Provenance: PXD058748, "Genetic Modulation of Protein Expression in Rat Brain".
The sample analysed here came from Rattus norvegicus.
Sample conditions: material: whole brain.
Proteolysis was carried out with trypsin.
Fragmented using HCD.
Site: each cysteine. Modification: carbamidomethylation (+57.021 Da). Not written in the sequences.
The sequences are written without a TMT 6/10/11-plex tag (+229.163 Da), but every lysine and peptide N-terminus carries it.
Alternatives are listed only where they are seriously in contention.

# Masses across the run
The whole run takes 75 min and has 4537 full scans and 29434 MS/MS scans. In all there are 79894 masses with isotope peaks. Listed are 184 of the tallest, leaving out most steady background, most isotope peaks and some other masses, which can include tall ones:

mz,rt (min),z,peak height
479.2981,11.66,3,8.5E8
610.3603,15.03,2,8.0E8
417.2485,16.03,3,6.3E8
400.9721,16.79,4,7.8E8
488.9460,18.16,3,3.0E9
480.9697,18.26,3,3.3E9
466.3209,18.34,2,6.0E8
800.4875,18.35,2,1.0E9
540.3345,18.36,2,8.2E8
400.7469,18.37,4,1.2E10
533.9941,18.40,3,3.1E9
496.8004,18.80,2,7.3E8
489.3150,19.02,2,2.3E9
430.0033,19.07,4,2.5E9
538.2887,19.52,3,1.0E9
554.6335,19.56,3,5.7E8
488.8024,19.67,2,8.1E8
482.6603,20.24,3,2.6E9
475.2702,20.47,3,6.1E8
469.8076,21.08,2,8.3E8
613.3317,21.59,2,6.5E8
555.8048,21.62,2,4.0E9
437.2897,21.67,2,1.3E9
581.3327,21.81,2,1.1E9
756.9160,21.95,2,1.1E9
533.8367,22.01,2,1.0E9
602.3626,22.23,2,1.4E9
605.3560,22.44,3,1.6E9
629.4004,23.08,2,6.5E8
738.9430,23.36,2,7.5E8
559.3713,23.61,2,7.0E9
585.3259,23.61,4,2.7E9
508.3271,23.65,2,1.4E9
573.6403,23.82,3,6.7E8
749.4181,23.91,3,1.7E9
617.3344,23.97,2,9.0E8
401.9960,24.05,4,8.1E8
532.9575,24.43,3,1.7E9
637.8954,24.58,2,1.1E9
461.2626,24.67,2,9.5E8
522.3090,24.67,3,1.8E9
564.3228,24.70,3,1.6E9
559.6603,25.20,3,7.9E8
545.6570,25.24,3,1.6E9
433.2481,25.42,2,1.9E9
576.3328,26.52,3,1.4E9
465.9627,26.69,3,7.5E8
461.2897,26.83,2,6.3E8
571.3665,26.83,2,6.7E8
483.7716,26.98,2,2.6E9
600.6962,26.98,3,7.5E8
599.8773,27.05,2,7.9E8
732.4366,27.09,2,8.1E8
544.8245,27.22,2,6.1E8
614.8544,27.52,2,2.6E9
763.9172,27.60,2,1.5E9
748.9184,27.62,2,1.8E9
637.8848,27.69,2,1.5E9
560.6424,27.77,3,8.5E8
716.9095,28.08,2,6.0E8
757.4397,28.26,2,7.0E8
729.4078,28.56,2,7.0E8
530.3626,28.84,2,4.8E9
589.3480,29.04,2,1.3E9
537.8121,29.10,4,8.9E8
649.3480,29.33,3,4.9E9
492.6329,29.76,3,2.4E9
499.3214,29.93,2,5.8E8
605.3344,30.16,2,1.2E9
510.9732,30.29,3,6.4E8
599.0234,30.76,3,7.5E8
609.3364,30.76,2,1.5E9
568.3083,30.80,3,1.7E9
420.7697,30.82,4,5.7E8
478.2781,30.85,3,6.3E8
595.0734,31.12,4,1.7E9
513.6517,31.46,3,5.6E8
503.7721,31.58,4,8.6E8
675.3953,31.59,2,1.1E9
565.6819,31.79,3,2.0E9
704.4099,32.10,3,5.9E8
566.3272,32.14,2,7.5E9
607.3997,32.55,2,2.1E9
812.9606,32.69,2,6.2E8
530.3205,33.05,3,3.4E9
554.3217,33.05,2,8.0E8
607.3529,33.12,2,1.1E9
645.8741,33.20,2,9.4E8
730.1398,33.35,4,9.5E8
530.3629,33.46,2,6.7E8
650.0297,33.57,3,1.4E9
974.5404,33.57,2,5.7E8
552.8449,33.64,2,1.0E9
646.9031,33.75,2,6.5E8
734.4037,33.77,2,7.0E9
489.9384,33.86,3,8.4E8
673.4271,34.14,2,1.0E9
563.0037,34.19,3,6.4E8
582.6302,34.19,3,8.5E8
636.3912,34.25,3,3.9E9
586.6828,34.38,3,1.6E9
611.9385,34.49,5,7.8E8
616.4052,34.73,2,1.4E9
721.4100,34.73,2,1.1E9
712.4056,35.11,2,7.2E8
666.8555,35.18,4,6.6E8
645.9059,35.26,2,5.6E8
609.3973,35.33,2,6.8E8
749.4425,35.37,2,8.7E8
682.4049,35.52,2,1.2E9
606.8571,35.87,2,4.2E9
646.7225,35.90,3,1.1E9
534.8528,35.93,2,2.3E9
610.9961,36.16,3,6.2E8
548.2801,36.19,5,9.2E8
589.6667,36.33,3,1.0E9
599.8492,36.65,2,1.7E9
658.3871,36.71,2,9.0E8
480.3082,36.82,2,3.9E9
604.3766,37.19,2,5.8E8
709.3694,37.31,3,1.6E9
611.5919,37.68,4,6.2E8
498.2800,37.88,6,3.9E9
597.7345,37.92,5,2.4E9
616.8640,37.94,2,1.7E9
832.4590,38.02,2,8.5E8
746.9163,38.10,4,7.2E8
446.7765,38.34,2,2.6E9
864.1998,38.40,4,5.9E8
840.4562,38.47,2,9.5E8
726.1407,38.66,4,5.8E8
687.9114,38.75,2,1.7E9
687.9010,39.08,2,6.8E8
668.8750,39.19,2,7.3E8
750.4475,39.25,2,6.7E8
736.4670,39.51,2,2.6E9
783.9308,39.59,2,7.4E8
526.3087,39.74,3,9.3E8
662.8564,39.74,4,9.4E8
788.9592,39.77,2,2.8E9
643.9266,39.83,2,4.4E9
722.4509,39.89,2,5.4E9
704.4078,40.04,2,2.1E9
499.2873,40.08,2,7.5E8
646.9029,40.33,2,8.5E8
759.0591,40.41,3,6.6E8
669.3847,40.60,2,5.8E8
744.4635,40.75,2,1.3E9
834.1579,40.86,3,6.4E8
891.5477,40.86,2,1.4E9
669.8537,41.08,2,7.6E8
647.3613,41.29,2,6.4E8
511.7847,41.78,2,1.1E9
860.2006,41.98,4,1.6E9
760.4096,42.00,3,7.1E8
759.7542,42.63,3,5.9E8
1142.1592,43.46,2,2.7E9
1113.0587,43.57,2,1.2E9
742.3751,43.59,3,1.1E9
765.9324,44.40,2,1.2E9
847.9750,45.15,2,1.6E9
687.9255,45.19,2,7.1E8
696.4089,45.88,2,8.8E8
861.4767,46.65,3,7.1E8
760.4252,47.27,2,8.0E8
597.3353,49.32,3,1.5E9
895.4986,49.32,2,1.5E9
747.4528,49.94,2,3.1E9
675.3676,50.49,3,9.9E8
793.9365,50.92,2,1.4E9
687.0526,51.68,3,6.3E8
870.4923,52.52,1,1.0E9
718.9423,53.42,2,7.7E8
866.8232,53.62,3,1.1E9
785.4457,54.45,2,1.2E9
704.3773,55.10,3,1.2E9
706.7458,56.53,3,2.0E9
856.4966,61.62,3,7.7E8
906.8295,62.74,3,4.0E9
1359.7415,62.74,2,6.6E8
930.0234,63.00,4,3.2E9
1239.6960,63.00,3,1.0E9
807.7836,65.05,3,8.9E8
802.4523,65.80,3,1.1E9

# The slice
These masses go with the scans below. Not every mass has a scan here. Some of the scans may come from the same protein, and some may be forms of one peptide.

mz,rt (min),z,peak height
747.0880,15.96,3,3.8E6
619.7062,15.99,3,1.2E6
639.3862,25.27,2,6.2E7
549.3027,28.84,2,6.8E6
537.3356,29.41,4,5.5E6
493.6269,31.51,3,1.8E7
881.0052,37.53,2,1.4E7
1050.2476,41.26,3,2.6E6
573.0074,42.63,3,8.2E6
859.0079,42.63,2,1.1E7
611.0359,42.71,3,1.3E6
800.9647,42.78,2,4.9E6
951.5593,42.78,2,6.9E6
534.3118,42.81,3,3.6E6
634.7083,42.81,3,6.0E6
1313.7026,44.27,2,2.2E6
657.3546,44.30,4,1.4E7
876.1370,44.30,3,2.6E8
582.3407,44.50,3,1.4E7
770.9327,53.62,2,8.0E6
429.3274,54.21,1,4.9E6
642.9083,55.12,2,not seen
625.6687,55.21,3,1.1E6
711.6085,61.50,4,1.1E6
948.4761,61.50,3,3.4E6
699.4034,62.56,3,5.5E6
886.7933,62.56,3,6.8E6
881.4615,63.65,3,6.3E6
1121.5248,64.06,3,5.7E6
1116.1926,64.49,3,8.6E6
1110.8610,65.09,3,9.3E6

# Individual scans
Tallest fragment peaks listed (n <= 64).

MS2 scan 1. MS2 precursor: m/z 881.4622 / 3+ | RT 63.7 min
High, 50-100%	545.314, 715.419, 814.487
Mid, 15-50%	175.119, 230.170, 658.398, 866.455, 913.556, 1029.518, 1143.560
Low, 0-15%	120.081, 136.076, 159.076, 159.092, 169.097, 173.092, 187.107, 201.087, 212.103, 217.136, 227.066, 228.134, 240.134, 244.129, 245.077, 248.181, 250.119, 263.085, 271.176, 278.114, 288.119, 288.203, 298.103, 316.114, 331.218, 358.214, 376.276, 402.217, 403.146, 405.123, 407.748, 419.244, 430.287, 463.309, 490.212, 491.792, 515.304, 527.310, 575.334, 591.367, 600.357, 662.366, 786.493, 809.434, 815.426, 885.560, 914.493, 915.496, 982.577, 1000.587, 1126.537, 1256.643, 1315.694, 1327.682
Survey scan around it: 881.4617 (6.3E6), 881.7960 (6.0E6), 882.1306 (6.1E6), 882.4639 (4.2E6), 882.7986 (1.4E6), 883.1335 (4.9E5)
Plausible peptides:
  TVDIGVVSAEDALNYGFSGVMLR - firm, 99%
Protein: NADH dehydrogenase [ubiquinone] iron-sulfur protein 2, mitochondrial (Ndufs2, Q641Y2)
Peak identities:
imm F	120.08
imm Y	136.08
SA internal	159.08
VS-H2O internal	169.10
AE-CO internal	173.09
y1	175.12
VS internal	187.11
AE internal	201.09
ED-H2O internal	227.07
LN internal	228.13
cleaved tag	230.17
SGV internal	244.13
ED internal	245.08
NY-CO internal	250.12
y2-NH3	271.18
NY internal	278.11
SAE internal	288.12
y2	288.20
AED-H2O internal	298.10
AED internal	316.11
b1	331.22
y3-NH3	402.22
SAED internal	403.15
y3	419.24
b2	430.29
b3	545.31
y5	575.33
b4	658.40
y6	662.37
b5	715.42
a6	786.49
y7	809.43
b6	814.49
y8	866.46
a7	885.56
b7	913.56
b8-H2O	982.58
b8	1000.59
y9	1029.52
y10-NH3	1126.54
y10	1143.56
y11	1256.64
b11	1315.69
y12	1327.68

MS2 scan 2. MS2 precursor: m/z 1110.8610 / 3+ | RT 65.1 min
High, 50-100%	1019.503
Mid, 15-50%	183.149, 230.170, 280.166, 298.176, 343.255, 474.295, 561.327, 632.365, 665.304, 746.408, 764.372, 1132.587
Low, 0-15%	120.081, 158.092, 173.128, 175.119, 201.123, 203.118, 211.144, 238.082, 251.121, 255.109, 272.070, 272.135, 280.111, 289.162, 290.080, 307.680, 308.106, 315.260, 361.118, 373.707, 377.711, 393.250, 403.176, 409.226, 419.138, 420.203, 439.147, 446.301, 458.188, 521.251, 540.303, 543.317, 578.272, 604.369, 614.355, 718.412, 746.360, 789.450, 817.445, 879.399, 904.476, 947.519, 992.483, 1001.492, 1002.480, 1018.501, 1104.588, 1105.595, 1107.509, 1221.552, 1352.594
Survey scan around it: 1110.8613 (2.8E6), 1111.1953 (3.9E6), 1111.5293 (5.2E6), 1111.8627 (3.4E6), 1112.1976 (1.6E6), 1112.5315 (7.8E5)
Plausible peptides:
  LMSANASDLPLSIECFMNDIDVSGTMNR - firm, 99%
Protein: Heat shock 70 kDa protein 4 (Hspa4, O88600)
Peak identities:
imm F	120.08
y1-NH3	158.09
LS-CO internal	173.13
y1	175.12
LP-CO internal	183.15
LS internal	201.12
LP internal	211.14
cleaved tag	230.17
EC-H2O internal	272.07
y2-NH3	272.14
CF-CO internal	280.11
PLS-H2O internal	280.17
y2	289.16
EC internal	290.08
PLS internal	298.18
CF internal	308.11
a1	315.26
b1	343.26
MND internal	361.12
y3-NH3	403.18
y3	420.20
CFM internal	439.15
a2	446.30
NDID internal	458.19
b2	474.30
y4	521.25
PLSIE internal	540.30
b3-H2O	543.32
b3	561.33
y5	578.27
a4	604.37
b4-H2O	614.36
b4	632.37
y6	665.30
a5	718.41
y7-H2O	746.36
b5	746.41
y7	764.37
a6	789.45
b6	817.45
y8	879.40
b7	904.48
y9	992.48
b8-H2O	1001.49
b8-NH3	1002.48
b8	1019.50
a9	1104.59
a9 isotope	1105.60
y10	1107.51
b9	1132.59
y11	1221.55
y12	1352.59

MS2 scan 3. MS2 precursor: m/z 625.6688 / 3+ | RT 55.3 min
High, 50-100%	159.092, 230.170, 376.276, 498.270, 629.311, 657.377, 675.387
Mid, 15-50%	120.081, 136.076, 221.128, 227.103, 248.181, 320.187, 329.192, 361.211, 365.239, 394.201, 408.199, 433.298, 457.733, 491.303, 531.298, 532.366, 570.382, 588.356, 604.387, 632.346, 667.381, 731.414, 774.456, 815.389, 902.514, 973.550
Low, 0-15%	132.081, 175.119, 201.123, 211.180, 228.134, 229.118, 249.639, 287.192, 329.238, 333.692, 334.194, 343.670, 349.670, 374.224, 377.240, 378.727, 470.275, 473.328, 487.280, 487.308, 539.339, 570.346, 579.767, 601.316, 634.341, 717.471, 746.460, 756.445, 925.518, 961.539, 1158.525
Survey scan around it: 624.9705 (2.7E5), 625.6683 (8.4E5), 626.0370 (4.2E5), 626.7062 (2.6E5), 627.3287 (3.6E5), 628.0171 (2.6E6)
Plausible peptides:
  MHMWVEDLLDK - firm, 99%
Protein: Prenylcysteine oxidase 1 (Pcyox1, Q99ML5)
Peak identities:
imm W	159.09
cleaved tag	230.17
b2++	249.64
b1	361.21
y1	376.28
b4++	408.20
b5++	457.73
a2	470.28
y2	491.30
b2	498.27
b7++	579.77
a3	601.32
y3	604.39
b3	629.31
y4	717.47
b4	815.39
y6	961.54
b7	1158.53

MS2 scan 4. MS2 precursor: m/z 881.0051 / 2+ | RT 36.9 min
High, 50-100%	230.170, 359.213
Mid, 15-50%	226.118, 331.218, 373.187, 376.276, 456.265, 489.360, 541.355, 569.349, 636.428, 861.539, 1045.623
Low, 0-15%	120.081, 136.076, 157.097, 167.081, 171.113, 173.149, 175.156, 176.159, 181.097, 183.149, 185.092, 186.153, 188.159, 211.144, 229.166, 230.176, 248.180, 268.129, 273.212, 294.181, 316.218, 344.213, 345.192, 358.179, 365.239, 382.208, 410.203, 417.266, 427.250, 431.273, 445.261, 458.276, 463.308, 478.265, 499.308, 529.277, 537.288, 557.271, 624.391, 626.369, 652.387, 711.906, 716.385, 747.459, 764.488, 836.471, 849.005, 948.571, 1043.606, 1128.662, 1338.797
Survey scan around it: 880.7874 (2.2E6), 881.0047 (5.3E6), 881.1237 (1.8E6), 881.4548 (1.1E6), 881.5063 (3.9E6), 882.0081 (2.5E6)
Plausible peptides:
  EPLM[Oxidation]PSPQFIK - firm, 99%
Protein: Mitochondrial import receptor subunit TOM70 (Tomm70, Q75Q39)
Peak identities:
imm F	120.08
PS-CO internal	157.10
PS-H2O internal	167.08
PL-CO internal	183.15
PS internal	185.09
PL internal	211.14
PQ internal	226.12
cleaved tag	230.17
a1	331.22
PLM[Oxidation] internal	358.18
b1	359.21
PQF internal	373.19
y1	376.28
PSPQ internal	410.20
y5++	431.27
b2	456.27
y2	489.36
a3	541.36
PSPQF internal	557.27
b3	569.35
y3	636.43
b4-CH4SO	652.39
b4	716.39
y4-NH3	747.46
y4	764.49
b6-CH4SO	836.47
parent-CH4SO++	849.01
y5	861.54
y6	948.57
y7	1045.62
y8-CH4SO	1128.66
y10-CH4SO	1338.80

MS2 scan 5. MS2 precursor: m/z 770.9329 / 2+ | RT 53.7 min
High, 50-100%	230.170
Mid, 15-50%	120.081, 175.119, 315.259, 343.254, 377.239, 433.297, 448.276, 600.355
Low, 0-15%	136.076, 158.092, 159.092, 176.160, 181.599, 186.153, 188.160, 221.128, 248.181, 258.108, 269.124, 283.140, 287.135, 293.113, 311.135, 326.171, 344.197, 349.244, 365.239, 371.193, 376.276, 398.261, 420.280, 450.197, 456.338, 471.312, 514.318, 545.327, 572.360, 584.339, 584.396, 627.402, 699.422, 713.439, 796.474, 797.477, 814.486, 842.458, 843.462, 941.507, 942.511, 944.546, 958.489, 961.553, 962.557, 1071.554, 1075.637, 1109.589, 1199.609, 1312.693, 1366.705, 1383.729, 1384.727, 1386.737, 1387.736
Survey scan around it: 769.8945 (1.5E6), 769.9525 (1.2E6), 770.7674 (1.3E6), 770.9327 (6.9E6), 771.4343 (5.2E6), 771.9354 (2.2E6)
Plausible peptides:
  LQELTFLYER - firm, 99%
Protein: Kinesin heavy chain isoform 5A (Kif5a, Q6QLM7)
Peak identities:
imm F	120.08
imm Y	136.08
y1-NH3	158.09
y1	175.12
cleaved tag	230.17
y2-NH3	287.14
a1	315.26
b1	343.25
QEL internal	371.19
y3-NH3	450.20
b2	471.31
a3	572.36
b3	600.36
b4	713.44
b5-H2O	796.47
b5	814.49
y7	941.51
b6	961.55

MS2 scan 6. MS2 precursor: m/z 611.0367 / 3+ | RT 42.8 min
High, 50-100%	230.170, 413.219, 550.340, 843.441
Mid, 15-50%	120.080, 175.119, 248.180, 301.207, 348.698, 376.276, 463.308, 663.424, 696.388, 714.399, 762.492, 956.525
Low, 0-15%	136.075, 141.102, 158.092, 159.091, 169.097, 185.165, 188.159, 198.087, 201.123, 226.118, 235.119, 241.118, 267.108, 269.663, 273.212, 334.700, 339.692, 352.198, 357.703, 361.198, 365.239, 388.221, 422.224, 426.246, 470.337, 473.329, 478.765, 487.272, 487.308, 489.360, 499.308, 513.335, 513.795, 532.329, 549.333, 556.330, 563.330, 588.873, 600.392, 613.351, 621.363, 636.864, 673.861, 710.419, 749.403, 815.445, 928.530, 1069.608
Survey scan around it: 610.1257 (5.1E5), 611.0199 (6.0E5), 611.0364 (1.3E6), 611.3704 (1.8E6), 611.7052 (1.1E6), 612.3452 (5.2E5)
Plausible peptides:
  APTGGTELLVLSSK - firm, 99%
Protein: FA core complex associated protein 100 (Faap100, A0A8I5ZNL4)
Peak identities:
LS internal	201.12
cleaved tag	230.17
a1	273.21
b1	301.21
y1	376.28
y2	463.31
b3	499.31
y3-H2O	532.33
y3	550.34
b4	556.33
b5	613.35
y4	663.42
b6-H2O	696.39
b6	714.40
y5	762.49
a7	815.45
b7	843.44
a8	928.53
b8	956.53
b9	1069.61

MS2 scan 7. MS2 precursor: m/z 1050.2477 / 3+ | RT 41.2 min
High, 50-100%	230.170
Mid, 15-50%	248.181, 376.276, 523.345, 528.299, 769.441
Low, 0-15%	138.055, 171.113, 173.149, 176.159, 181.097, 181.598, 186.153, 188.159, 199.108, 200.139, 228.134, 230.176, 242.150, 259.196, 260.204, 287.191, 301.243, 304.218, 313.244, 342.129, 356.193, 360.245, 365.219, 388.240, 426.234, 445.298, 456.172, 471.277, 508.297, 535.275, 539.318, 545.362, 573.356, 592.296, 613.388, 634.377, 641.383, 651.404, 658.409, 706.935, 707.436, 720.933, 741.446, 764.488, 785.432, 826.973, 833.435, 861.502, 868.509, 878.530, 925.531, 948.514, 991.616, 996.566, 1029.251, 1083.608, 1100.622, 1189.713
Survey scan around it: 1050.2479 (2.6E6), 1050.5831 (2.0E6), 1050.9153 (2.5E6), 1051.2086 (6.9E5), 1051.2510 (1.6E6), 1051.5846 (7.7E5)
Plausible peptides:
  GTM[Oxidation]GLQVGASKPDENPTINLQFK - firm, 99%
Protein: AP-3 complex subunit mu-2 (Ap3m2, P53678)
Peak identities:
VGA internal	228.13
cleaved tag	230.17
a1	259.20
b1	287.19
PDE internal	342.13
NLQ internal	356.19
a2	360.25
y1	376.28
b2	388.24
NPTI internal	426.23
PDEN internal	456.17
b3-CH4SO	471.28
y2	523.35
b4-CH4SO	528.30
b3	535.28
PTINL internal	539.32
GASK internal	573.36
b4	592.30
ASKP internal	613.39
y3-NH3	634.38
b5-CH4SO	641.38
y3	651.40
y4	764.49
b6-CH4SO	769.44
b6	833.44
y5-NH3	861.50
b7-CH4SO	868.51
y5	878.53
b8-CH4SO	925.53
y6	991.62
b9-CH4SO	996.57
b10-CH4SO	1083.61
y8	1189.71

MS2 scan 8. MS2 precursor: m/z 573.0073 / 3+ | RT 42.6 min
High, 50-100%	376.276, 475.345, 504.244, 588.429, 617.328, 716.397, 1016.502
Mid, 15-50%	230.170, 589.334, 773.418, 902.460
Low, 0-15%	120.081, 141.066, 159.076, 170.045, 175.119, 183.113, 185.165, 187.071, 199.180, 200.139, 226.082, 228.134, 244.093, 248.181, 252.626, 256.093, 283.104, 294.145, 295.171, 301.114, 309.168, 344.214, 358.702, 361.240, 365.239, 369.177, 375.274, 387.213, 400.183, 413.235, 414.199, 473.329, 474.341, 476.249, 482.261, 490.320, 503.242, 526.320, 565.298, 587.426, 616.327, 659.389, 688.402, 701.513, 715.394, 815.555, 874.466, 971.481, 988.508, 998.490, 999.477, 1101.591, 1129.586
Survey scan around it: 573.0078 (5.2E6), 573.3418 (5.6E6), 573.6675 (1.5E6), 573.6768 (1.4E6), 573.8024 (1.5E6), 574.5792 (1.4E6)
Plausible peptides:
  NCLVGENLLVK - firm, 99%
Protein: BDNF/NT-3 growth factors receptor (Ntrk2, Q63604)
Peak identities:
GE-CO internal	159.08
GE internal	187.07
NL-CO internal	200.14
EN-H2O internal	226.08
NL internal	228.13
cleaved tag	230.17
EN internal	244.09
GEN-H2O internal	283.10
GEN internal	301.11
b1	344.21
y1	376.28
VGEN internal	400.18
GENL internal	414.20
y2	475.35
a2	476.25
b2	504.24
y3	588.43
a3	589.33
b3	617.33
a4	688.40
y4	701.51
b4	716.40
b5	773.42
y5	815.56
a6	874.47
b6	902.46
a7	988.51
b7-H2O	998.49
b7-NH3	999.48
b7	1016.50
a8	1101.59
b8	1129.59

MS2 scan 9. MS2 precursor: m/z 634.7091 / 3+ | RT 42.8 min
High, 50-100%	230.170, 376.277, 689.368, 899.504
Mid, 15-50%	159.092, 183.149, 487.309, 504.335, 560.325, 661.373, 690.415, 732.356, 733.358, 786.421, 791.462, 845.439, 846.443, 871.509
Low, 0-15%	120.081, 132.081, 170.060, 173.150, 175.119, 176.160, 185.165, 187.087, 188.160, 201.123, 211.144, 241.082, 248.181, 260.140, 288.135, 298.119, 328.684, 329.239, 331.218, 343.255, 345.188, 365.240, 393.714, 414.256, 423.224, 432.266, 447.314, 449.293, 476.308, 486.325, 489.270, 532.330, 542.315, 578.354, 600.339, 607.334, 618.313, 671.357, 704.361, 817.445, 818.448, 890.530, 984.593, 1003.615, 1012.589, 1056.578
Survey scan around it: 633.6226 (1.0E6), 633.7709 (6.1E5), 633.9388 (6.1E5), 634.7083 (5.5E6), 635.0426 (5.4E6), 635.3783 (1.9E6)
Plausible peptides:
  TTQEPLIVTWQK - firm, 99%
Protein: OX-2 membrane glycoprotein (Cd200, P04218)
Peak identities:
imm W	159.09
PL-CO internal	183.15
VT internal	201.12
PL internal	211.14
cleaved tag	230.17
TW-CO internal	260.14
TW internal	288.14
b1	331.22
y1	376.28
b2-H2O	414.26
b2	432.27
y2-H2O	486.33
y2-NH3	487.31
y2	504.34
a3	532.33
b3-H2O	542.32
b3	560.33
a4	661.37
b4-H2O	671.36
b4	689.37
y3	690.42
b5	786.42
y4	791.46
a6	871.51
y5	890.53
b6	899.50
a7	984.59
y6	1003.62
b7	1012.59

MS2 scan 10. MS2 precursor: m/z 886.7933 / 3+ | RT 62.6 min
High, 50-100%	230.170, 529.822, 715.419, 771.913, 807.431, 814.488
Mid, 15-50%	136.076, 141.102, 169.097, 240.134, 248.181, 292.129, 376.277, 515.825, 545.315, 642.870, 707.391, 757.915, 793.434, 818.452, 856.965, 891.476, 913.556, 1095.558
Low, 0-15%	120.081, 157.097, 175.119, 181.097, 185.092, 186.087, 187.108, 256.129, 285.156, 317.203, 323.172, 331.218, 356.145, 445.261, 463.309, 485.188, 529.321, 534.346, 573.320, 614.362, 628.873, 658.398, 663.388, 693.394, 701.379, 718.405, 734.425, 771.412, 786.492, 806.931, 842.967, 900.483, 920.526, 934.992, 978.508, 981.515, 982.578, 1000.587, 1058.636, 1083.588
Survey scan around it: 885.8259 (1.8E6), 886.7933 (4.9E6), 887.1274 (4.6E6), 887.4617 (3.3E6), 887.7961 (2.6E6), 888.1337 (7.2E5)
Relative to scan 1, this peptide measures about 15.99 Da heavier. Recurring here: scan 1's b1, b3, b4, b5, b6, b7, b8 and y1.
Plausible peptides:
  TVDIGVVSAEDALNYGFSGVM[Oxidation]LR - good, 90%
Protein: NADH dehydrogenase [ubiquinone] iron-sulfur protein 2, mitochondrial (Ndufs2, Q641Y2)
Peak identities:
imm F	120.08
imm Y	136.08
y1	175.12
cleaved tag	230.17
GFS internal	292.13
b1	331.22
b3	545.32
y6-CH4SO	614.36
b4	658.40
b5	715.42
a6	786.49
b6	814.49
y8-CH4SO	818.45
b7	913.56
y9-CH4SO	981.52
b8-H2O	982.58
b8	1000.59
y10-CH4SO	1095.56

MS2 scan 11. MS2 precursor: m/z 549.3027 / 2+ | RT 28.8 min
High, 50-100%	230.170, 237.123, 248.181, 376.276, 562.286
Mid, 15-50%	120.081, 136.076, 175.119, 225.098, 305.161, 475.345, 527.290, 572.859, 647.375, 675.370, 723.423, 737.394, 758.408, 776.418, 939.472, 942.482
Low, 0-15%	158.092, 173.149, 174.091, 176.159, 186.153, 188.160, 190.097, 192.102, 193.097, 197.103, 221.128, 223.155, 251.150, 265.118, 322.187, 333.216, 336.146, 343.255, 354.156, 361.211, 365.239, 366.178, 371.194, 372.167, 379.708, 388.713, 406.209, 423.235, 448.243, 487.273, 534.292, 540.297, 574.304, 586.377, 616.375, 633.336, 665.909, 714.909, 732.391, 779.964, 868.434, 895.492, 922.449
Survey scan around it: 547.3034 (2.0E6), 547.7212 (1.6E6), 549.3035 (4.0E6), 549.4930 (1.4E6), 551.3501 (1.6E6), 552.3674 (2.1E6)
Plausible peptides:
  MSNITFR - firm, 99%
Protein: Prenylcysteine oxidase 1 (Pcyox1, Q99ML5)
Peak identities:
imm F	120.08
y1-NH3	158.09
y1	175.12
cleaved tag	230.17
y2-NH3	305.16
y2	322.19
a1	333.22
b1	361.21
y3-NH3	406.21
y3	423.24
b2	448.24
a3	534.29
parent-H2O++	540.30
b3	562.29
y5-NH3	633.34
a4	647.38
b4	675.37
y6	737.39
b5-H2O	758.41
b5	776.42

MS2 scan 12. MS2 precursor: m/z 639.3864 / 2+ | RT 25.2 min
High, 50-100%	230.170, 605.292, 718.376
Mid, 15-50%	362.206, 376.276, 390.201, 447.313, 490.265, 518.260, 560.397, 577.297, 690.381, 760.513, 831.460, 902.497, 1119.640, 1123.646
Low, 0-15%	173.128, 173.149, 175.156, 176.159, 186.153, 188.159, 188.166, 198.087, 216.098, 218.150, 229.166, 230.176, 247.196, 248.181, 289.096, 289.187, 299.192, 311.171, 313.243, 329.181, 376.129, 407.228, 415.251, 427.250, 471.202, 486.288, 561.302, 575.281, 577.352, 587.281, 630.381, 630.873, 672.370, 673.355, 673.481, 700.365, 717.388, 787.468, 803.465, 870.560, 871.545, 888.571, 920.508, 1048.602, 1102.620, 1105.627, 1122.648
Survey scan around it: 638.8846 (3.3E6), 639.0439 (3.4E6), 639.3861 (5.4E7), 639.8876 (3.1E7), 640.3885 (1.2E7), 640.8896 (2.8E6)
Plausible peptides:
  CQSILAK - firm, 99%
Protein: G-protein coupled receptor 37-like 1 (Gpr37l1, Q9QYC5)
Peak identities:
QS-H2O internal	198.09
QS internal	216.10
cleaved tag	230.17
QSI-H2O internal	311.17
QSI internal	329.18
a1	362.21
y1	376.28
b1	390.20
y2	447.31
a2	490.27
b2	518.26
y3	560.40
a3	577.30
b3-H2O	587.28
b3	605.29
parent-H2O++	630.38
parent-NH3++	630.87
y4	673.48
a4	690.38
b4-H2O	700.37
b4	718.38
y5	760.51
a5	803.47
b5	831.46
y6-H2O	870.56
y6-NH3	871.55
y6	888.57
b6	902.50

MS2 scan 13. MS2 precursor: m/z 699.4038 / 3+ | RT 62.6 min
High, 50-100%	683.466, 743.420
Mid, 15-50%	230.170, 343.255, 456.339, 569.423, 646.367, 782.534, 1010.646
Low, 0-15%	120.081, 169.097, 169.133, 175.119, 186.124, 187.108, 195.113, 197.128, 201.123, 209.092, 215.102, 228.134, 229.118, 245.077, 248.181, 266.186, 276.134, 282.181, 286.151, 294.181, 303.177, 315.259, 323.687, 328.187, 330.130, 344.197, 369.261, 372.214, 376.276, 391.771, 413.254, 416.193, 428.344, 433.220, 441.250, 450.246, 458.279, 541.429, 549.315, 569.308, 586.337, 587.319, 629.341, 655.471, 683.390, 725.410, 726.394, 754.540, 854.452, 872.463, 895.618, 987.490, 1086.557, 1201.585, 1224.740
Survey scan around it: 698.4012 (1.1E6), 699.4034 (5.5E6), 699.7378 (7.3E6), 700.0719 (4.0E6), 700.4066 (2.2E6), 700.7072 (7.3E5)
Plausible peptides:
  IIINVLDVDEPPVFQR - firm, 99%
Protein: Cadherin-5 (Cdh5, F1M7E5)
Peak identities:
imm F	120.08
PV-CO internal	169.13
y1	175.12
DV-CO internal	187.11
PP internal	195.11
PV internal	197.13
LD-CO internal	201.12
DV internal	215.10
IN internal	228.13
LD internal	229.12
cleaved tag	230.17
DE internal	245.08
FQ internal	276.13
y2-NH3	286.15
PPV internal	294.18
y2	303.18
a1	315.26
y5++	323.69
VLD internal	328.19
DVD internal	330.13
b1	343.26
PVF internal	344.20
y6++	372.21
a2	428.34
y3-NH3	433.22
PPVF internal	441.25
y3	450.25
b2	456.34
a3	541.43
y4	549.32
PPVFQ internal	569.31
b3	569.42
y5-NH3	629.34
y5	646.37
a4	655.47
b4	683.47
y6-NH3	726.39
y6	743.42
a5	754.54
b5	782.53
y7-H2O	854.45
y7	872.46
b6	895.62
y8	987.49
b7	1010.65
y9	1086.56
y10	1201.59
b9	1224.74

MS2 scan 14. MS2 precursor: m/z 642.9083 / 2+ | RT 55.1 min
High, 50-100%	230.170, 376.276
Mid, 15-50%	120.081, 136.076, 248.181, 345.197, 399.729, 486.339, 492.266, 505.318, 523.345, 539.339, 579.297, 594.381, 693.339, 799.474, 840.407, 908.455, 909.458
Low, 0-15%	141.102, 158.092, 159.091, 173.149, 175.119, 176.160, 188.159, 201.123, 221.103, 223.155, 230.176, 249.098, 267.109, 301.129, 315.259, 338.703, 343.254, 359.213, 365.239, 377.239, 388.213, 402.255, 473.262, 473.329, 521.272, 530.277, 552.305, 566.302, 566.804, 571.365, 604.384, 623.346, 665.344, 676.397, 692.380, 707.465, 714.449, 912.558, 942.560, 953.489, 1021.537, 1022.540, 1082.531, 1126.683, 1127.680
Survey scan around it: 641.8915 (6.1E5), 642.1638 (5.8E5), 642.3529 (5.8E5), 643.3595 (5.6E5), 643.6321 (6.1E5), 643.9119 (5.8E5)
Plausible peptides:
  ILDLDLVVR - good, 90%
Protein: Dedicator of cyto-kinesis 1 (Dock1, A0ABK0LYE1)
Peak identities:
y1-NH3	158.09
y1	175.12
cleaved tag	230.17
a1	315.26
b1	343.25
y4	486.34
b3	571.37
y6	714.45
b5	799.47
b6	912.56
y8	942.56

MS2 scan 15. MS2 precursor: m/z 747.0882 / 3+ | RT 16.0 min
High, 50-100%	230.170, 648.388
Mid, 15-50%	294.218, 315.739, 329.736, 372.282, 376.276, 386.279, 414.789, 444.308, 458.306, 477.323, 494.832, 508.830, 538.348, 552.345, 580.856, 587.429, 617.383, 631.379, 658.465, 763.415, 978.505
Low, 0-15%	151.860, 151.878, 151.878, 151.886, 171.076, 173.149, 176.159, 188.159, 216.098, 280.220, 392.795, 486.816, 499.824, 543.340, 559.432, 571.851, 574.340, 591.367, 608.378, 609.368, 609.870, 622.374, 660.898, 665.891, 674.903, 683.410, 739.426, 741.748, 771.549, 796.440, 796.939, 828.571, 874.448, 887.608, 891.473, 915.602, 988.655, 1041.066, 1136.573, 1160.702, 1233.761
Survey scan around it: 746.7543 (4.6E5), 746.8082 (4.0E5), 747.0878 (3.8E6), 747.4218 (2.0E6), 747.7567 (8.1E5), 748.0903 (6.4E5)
Plausible peptides:
  KALGSTSGTSQDGNTK - firm, 99%
Protein: Triple functional domain protein (Trio, F1M0Z1)
Peak identities:
SQ internal	216.10
cleaved tag	230.17
b1++	294.22
b2++	329.74
y1	376.28
b3++	386.28
b4++	414.79
b5++	458.31
y2	477.32
b6-H2O++	499.82
b6++	508.83
b7-H2O++	543.34
b7++	552.35
a1	559.43
b8-H2O++	571.85
y3-NH3	574.34
b8++	580.86
b1	587.43
y3	591.37
b9-H2O++	622.37
b9++	631.38
y4	648.39
b2	658.47
b10-H2O++	665.89
y5	763.42
b3	771.55
b12++	796.44
b12++ isotope	796.94
b4	828.57
y6-NH3	874.45
a5	887.61
y6	891.47
b5	915.60
y7	978.51
y9	1136.57
b8	1160.70

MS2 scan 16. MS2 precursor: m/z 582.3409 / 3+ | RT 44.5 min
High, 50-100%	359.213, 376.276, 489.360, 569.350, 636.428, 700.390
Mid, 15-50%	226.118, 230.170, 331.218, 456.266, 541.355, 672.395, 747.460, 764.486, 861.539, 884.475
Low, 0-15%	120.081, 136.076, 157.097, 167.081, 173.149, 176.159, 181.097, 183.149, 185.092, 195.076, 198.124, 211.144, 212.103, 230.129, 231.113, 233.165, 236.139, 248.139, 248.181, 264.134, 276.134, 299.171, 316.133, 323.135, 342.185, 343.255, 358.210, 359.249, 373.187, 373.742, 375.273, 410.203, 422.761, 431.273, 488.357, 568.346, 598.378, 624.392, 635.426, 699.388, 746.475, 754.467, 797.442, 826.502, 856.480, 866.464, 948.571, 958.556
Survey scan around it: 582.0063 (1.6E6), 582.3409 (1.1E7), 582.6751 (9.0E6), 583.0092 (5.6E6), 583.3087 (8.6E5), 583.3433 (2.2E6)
Compared with scan 4, the neutral mass is about 15.99 Da lighter. Recurring here: that scan's b3, y1, y2, y3, y4, y5, y5++ and y6. Shifted by that mass: scan 4's b4 to 700.39.
Plausible peptides:
  EPLMPSPQFIK - firm, 99%
Protein: Mitochondrial import receptor subunit TOM70 (Tomm70, Q75Q39)
Peak identities:
imm F	120.08
PS-CO internal	157.10
PS-H2O internal	167.08
PL-CO internal	183.15
PS internal	185.09
PQ-CO internal	198.12
PL internal	211.14
PQ internal	226.12
cleaved tag	230.17
QF-CO internal	248.14
QF internal	276.13
MPS internal	316.13
a1	331.22
PLM internal	342.19
b1	359.21
y1-NH3	359.25
PQF internal	373.19
y1	376.28
PSPQ internal	410.20
y5-NH3++	422.76
y5++	431.27
b2	456.27
y2	489.36
a3	541.36
b3	569.35
y3	636.43
a4	672.40
b4	700.39
y4-H2O	746.48
y4-NH3	747.46
y4	764.49
b5	797.44
a6	856.48
y5	861.54
b6-H2O	866.46
b6	884.48
y6	948.57

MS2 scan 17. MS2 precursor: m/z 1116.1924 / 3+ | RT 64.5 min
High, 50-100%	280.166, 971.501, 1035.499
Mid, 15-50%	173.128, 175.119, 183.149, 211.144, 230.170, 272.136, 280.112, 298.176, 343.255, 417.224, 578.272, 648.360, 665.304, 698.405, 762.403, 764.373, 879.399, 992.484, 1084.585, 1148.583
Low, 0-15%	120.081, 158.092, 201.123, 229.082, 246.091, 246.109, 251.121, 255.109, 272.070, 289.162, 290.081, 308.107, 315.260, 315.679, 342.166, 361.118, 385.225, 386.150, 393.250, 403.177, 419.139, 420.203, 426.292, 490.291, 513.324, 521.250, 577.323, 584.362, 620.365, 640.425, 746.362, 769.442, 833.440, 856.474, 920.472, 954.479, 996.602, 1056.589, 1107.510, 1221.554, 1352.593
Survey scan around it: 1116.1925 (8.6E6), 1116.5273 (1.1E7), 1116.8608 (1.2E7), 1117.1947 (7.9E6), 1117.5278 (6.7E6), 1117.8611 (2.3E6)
Relative to scan 2, this peptide measures about 15.99 Da heavier. Shared peaks include that scan's y5, y6, y7, y8, y9, y10, y11 and y12. Moved by the same mass: scan 2's b2 to 490.29, b3 to 577.32, b4 to 648.36, b5 to 762.40, b6 to 833.44.
Plausible peptides:
  LM[Oxidation]SANASDLPLSIECFMNDIDVSGTMNR - firm, 99%
Protein: Heat shock 70 kDa protein 4 (Hspa4, O88600)
Peak identities:
imm F	120.08
y1-NH3	158.09
LS-CO internal	173.13
y1	175.12
LP-CO internal	183.15
LS internal	201.12
LP internal	211.14
cleaved tag	230.17
MN internal	246.09
SGT internal	246.11
EC-H2O internal	272.07
y2-NH3	272.14
CF-CO internal	280.11
PLS-H2O internal	280.17
y2	289.16
EC internal	290.08
PLS internal	298.18
CF internal	308.11
a1	315.26
b1	343.26
MND internal	361.12
y3-NH3	403.18
y3	420.20
b2-CH4SO	426.29
b2	490.29
b3-CH4SO	513.32
y4	521.25
b3	577.32
y5	578.27
b4-CH4SO	584.36
a4	620.37
b4	648.36
y6	665.30
b5-CH4SO	698.41
y7-H2O	746.36
b5	762.40
y7	764.37
b6-CH4SO	769.44
b6	833.44
b7-CH4SO	856.47
y8	879.40
b7	920.47
b8-CH4SO	971.50
y9	992.48
b8	1035.50
b9-CH4SO	1084.59
y10	1107.51
b9	1148.58
y11	1221.55
y12	1352.59

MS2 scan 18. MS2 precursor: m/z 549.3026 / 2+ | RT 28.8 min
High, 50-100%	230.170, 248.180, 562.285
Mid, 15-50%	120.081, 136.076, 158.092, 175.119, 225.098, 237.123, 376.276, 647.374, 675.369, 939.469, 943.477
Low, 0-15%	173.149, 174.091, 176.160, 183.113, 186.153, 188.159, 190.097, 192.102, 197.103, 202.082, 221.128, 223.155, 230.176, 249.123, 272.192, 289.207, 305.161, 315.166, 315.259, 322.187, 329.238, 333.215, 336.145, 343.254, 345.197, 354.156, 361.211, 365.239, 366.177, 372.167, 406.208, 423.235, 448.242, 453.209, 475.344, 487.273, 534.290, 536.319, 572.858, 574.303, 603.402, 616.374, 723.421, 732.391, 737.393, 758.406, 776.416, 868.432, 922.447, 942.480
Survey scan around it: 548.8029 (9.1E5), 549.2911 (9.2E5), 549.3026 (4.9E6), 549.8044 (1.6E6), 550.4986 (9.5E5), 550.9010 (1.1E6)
The same precursor as scan 11 and at about the same time. Recurring here: scan 11's b2, b3, b4, b5, y1, y2, y3 and y6.
Plausible peptides:
  MSNITFR - firm, 99%
Protein: Prenylcysteine oxidase 1 (Pcyox1, Q99ML5)
Peak identities:
imm F	120.08
y1-NH3	158.09
y1	175.12
cleaved tag	230.17
y2-NH3	305.16
SNI internal	315.17
y2	322.19
a1	333.22
b1	361.21
y3-NH3	406.21
y3	423.24
b2	448.24
a3	534.29
y4	536.32
b3	562.29
a4	647.37
b4	675.37
y6	737.39
b5-H2O	758.41
b5	776.42

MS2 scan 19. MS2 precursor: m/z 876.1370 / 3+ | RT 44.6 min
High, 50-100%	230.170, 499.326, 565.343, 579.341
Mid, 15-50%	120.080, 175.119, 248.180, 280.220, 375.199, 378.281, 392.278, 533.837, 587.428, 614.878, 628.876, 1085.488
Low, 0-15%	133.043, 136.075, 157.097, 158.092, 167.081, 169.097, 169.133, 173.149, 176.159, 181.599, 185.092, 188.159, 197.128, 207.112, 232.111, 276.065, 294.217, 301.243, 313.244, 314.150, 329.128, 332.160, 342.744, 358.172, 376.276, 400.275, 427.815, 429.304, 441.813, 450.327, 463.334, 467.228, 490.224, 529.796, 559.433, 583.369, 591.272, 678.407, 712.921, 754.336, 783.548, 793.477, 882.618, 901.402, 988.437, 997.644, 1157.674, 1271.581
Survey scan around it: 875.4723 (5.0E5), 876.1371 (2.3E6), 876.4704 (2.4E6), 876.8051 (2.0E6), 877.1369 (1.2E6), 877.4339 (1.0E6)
Plausible peptides:
  KPVVDCVVSVPSFYTDAER - firm, 99%
Protein: Heat shock 70 kDa protein 4 (Hspa4, O88600)
Peak identities:
imm F	120.08
imm C(cam)	133.04
imm Y	136.08
PS-CO internal	157.10
y1-NH3	158.09
PS-H2O internal	167.08
PV-CO internal	169.13
y1	175.12
PS internal	185.09
PV internal	197.13
cleaved tag	230.17
DC internal	276.07
b1++	294.22
PSF-H2O internal	314.15
PSF internal	332.16
b2++	342.74
y3-NH3	358.17
y3	375.20
b3++	392.28
b4++	441.81
y4	490.22
b5++	499.33
a1	559.43
b6++	579.34
b1	587.43
y5	591.27
b7++	628.88
b8++	678.41
b9-H2O++	712.92
y6	754.34
b3	783.55
b4	882.62
y7	901.40
y8	988.44
b5	997.64
y9	1085.49
b6	1157.67
y11	1271.58

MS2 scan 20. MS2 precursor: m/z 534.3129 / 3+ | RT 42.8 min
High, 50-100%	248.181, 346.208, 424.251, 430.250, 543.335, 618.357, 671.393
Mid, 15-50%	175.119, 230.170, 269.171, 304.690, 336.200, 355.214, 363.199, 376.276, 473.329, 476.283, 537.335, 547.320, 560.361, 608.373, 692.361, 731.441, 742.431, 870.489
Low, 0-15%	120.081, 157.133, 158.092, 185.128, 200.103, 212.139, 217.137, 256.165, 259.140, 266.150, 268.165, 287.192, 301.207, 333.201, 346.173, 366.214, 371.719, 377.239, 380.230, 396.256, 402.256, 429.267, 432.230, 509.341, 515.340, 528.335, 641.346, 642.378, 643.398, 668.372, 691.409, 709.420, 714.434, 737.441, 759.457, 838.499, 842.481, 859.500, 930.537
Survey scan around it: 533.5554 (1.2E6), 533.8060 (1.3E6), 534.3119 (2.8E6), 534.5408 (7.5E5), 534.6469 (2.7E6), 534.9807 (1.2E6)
Plausible peptides:
  AELQAQLAALSTR - firm, 99%
Protein: Golgin A3 (Golga3, D3ZLD5)
Peak identities:
LA-CO internal	157.13
y1-NH3	158.09
y1	175.12
LA internal	185.13
QA internal	200.10
cleaved tag	230.17
LAA internal	256.17
y2-NH3	259.14
b1	301.21
y3-NH3	346.17
y3	363.20
a2	402.26
b2	430.25
y4	476.28
a3	515.34
b3	543.34
y5	547.32
y6	618.36
a4	643.40
b4	671.39
a5	714.43
y7	731.44
b5	742.43
y8-NH3	842.48
y8	859.50
b6	870.49
y9	930.54

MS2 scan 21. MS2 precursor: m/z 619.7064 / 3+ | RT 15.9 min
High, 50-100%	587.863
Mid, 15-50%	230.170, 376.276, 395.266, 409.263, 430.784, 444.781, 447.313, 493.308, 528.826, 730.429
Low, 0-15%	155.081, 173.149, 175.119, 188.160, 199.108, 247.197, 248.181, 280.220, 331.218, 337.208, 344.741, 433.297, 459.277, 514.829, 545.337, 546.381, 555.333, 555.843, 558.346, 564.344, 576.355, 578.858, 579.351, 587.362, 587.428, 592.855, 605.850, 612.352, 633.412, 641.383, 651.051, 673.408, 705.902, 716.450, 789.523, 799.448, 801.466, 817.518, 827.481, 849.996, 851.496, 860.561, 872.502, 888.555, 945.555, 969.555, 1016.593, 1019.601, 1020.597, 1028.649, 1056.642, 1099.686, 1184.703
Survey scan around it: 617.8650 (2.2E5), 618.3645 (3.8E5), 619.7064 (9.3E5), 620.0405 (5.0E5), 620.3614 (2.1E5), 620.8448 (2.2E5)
Plausible peptides:
  KTEAPAAGPEAK - firm, 99%
Protein: Brain acid soluble protein 1 (Basp1, Q05175)
Peak identities:
GP internal	155.08
cleaved tag	230.17
y4++	337.21
b2++	344.74
y1	376.28
b3++	409.26
b4++	444.78
y2	447.31
b5++	493.31
b6++	528.83
b7-H2O++	555.33
y3-H2O	558.35
b7++	564.34
y3	576.36
b1	587.43
b8++	592.86
b9++	641.38
y4	673.41
b10++	705.90
y5	730.43
a3	789.52
y6	801.47
b3	817.52
a4	860.56
y7	872.50
b4	888.56
y8	969.56
a6	1028.65
b6	1056.64
b8	1184.70

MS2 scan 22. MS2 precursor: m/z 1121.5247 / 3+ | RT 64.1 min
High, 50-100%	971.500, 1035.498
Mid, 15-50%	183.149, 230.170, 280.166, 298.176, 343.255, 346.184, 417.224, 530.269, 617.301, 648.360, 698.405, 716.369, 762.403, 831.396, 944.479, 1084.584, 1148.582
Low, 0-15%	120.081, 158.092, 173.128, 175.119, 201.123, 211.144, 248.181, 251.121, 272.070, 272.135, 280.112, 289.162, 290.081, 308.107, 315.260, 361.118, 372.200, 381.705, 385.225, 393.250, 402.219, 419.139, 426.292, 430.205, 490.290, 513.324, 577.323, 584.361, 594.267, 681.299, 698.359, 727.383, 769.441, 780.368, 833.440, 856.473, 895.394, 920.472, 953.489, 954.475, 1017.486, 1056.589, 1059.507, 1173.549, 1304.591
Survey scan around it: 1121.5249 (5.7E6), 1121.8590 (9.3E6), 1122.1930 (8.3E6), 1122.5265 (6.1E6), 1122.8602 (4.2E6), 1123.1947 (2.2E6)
Relative to scan 17, the neutral mass is about 16.00 Da heavier. Shared peaks include scan 17's b4, b5, b6, b7, b8, b9, y1 and y2. Moved by the same mass: scan 17's y5 to 594.27, y6 to 681.30, y7 to 780.37, y8 to 895.39.
Plausible peptides:
  LM[Oxidation]SANASDLPLSIECFMNDIDVSGTM[Oxidation]NR - firm, 99%
Protein: Heat shock 70 kDa protein 4 (Hspa4, O88600)
Peak identities:
imm F	120.08
y1-NH3	158.09
y1	175.12
cleaved tag	230.17
y2-NH3	272.14
PLS-H2O internal	280.17
y2	289.16
PLS internal	298.18
a1	315.26
b1	343.26
MND internal	361.12
y3-CH4SO	372.20
b2-CH4SO	426.29
b2	490.29
b3-CH4SO	513.32
y5-CH4SO	530.27
b3	577.32
b4-CH4SO	584.36
y5	594.27
y6-CH4SO	617.30
b4	648.36
y6	681.30
b5-CH4SO	698.41
y7-CH4SO	716.37
b5	762.40
b6-CH4SO	769.44
y7	780.37
y8-CH4SO	831.40
b6	833.44
b7-CH4SO	856.47
y8	895.39
b7	920.47
y9-CH4SO	944.48
b8-CH4SO	971.50
b8-H2O	1017.49
b8	1035.50
y10-CH4SO	1059.51
b9-CH4SO	1084.58
b9	1148.58
y11-CH4SO	1173.55
y12-CH4SO	1304.59

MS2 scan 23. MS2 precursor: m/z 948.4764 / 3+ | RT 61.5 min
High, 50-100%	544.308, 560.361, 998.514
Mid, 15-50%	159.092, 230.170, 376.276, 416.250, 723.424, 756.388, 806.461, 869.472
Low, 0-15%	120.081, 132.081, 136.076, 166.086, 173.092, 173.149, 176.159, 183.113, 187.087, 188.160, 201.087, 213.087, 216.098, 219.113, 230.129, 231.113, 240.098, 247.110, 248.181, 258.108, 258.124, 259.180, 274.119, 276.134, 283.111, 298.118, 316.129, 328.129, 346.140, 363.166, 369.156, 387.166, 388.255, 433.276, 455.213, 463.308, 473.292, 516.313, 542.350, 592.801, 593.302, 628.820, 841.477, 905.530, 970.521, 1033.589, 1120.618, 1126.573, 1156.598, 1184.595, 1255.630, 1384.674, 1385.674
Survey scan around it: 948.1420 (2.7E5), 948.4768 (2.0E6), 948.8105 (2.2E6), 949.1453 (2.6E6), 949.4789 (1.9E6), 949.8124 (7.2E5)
Plausible peptides:
  WQPDIEWAEQFSGAVM[Oxidation]YPSK - firm, 99%
Protein: NADH dehydrogenase [ubiquinone] iron-sulfur protein 2, mitochondrial (Ndufs2, Q641Y2)
Peak identities:
imm F	120.08
imm Y	136.08
imm W	159.09
AE-CO internal	173.09
AE internal	201.09
PD internal	213.09
SGA internal	216.10
WA-CO internal	230.13
cleaved tag	230.17
EQ-H2O internal	240.10
VM[Oxidation] internal	247.11
EQ internal	258.11
WA internal	258.12
QF internal	276.13
EW-H2O internal	298.12
EW internal	316.13
QFS internal	363.17
EWA-H2O internal	369.16
y1	376.28
EWA internal	387.17
a1	388.26
b1	416.25
PDIE internal	455.21
y2	463.31
a2	516.31
y3-H2O	542.35
b2	544.31
y3	560.36
y4	723.42
b4	756.39
y5-CH4SO	806.46
a5	841.48
b5	869.47
y6-CH4SO	905.53
a6	970.52
b6	998.51
y8-CH4SO	1033.59
y9-CH4SO	1120.62
a7	1156.60
b7	1184.60
b8	1255.63
b9	1384.67
b9 isotope	1385.67

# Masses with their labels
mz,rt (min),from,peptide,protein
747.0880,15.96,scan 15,KALGSTSGTSQDGNTK,Trio
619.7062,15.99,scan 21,KTEAPAAGPEAK,Basp1
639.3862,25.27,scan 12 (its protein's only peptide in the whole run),CQSILAK,Gpr37l1 (rests on one peptide)
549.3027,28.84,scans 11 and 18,MSNITFR,Pcyox1
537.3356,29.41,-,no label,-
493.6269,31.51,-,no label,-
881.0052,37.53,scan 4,EPLM[Oxidation]PSPQFIK,Tomm70
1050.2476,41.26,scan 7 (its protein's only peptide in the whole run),GTM[Oxidation]GLQVGASKPDENPTINLQFK,Ap3m2 (rests on one peptide)
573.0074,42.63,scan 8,NCLVGENLLVK,Ntrk2
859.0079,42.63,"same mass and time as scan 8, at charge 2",NCLVGENLLVK,Ntrk2
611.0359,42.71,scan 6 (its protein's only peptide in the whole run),APTGGTELLVLSSK,Faap100 (rests on one peptide)
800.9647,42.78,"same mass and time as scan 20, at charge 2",AELQAQLAALSTR,Golga3
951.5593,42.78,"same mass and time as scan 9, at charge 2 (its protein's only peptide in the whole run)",TTQEPLIVTWQK,Cd200 (rests on one peptide)
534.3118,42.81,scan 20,AELQAQLAALSTR,Golga3
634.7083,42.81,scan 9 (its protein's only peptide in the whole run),TTQEPLIVTWQK,Cd200 (rests on one peptide)
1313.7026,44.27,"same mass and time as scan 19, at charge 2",KPVVDCVVSVPSFYTDAER,Hspa4
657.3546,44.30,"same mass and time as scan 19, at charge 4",KPVVDCVVSVPSFYTDAER,Hspa4
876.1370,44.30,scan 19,KPVVDCVVSVPSFYTDAER,Hspa4
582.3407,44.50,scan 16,EPLMPSPQFIK,Tomm70
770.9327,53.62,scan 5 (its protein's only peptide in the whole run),LQELTFLYER,Kif5a (rests on one peptide)
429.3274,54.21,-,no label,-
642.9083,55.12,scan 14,ILDLDLVVR,Dock1
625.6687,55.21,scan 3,MHMWVEDLLDK,Pcyox1
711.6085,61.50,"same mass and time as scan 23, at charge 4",WQPDIEWAEQFSGAVM[Oxidation]YPSK,Ndufs2
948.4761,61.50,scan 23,WQPDIEWAEQFSGAVM[Oxidation]YPSK,Ndufs2
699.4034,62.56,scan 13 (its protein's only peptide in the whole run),IIINVLDVDEPPVFQR,Cdh5 (rests on one peptide)
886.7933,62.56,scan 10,TVDIGVVSAEDALNYGFSGVM[Oxidation]LR,Ndufs2
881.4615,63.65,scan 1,TVDIGVVSAEDALNYGFSGVMLR,Ndufs2
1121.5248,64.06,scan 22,LM[Oxidation]SANASDLPLSIECFMNDIDVSGTM[Oxidation]NR,Hspa4
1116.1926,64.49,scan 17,LM[Oxidation]SANASDLPLSIECFMNDIDVSGTMNR,Hspa4
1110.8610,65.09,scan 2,LMSANASDLPLSIECFMNDIDVSGTMNR,Hspa4

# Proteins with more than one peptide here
- Scans 1, 10 and 23: 2 peptides of NADH dehydrogenase [ubiquinone] iron-sulfur protein 2, mitochondrial (Ndufs2, Q641Y2). These scans cover residues 37-56 and 272-294 of its 463 residues.
- Scans 2, 17, 19 and 22: 2 peptides of Heat shock 70 kDa protein 4 (Hspa4, O88600). These scans cover residues 135-153 and 276-303 of its 840 residues.
- Scans 3, 11 and 18: 2 peptides of Prenylcysteine oxidase 1 (Pcyox1, Q99ML5). These scans cover residues 152-162 and 320-326 of its 504 residues.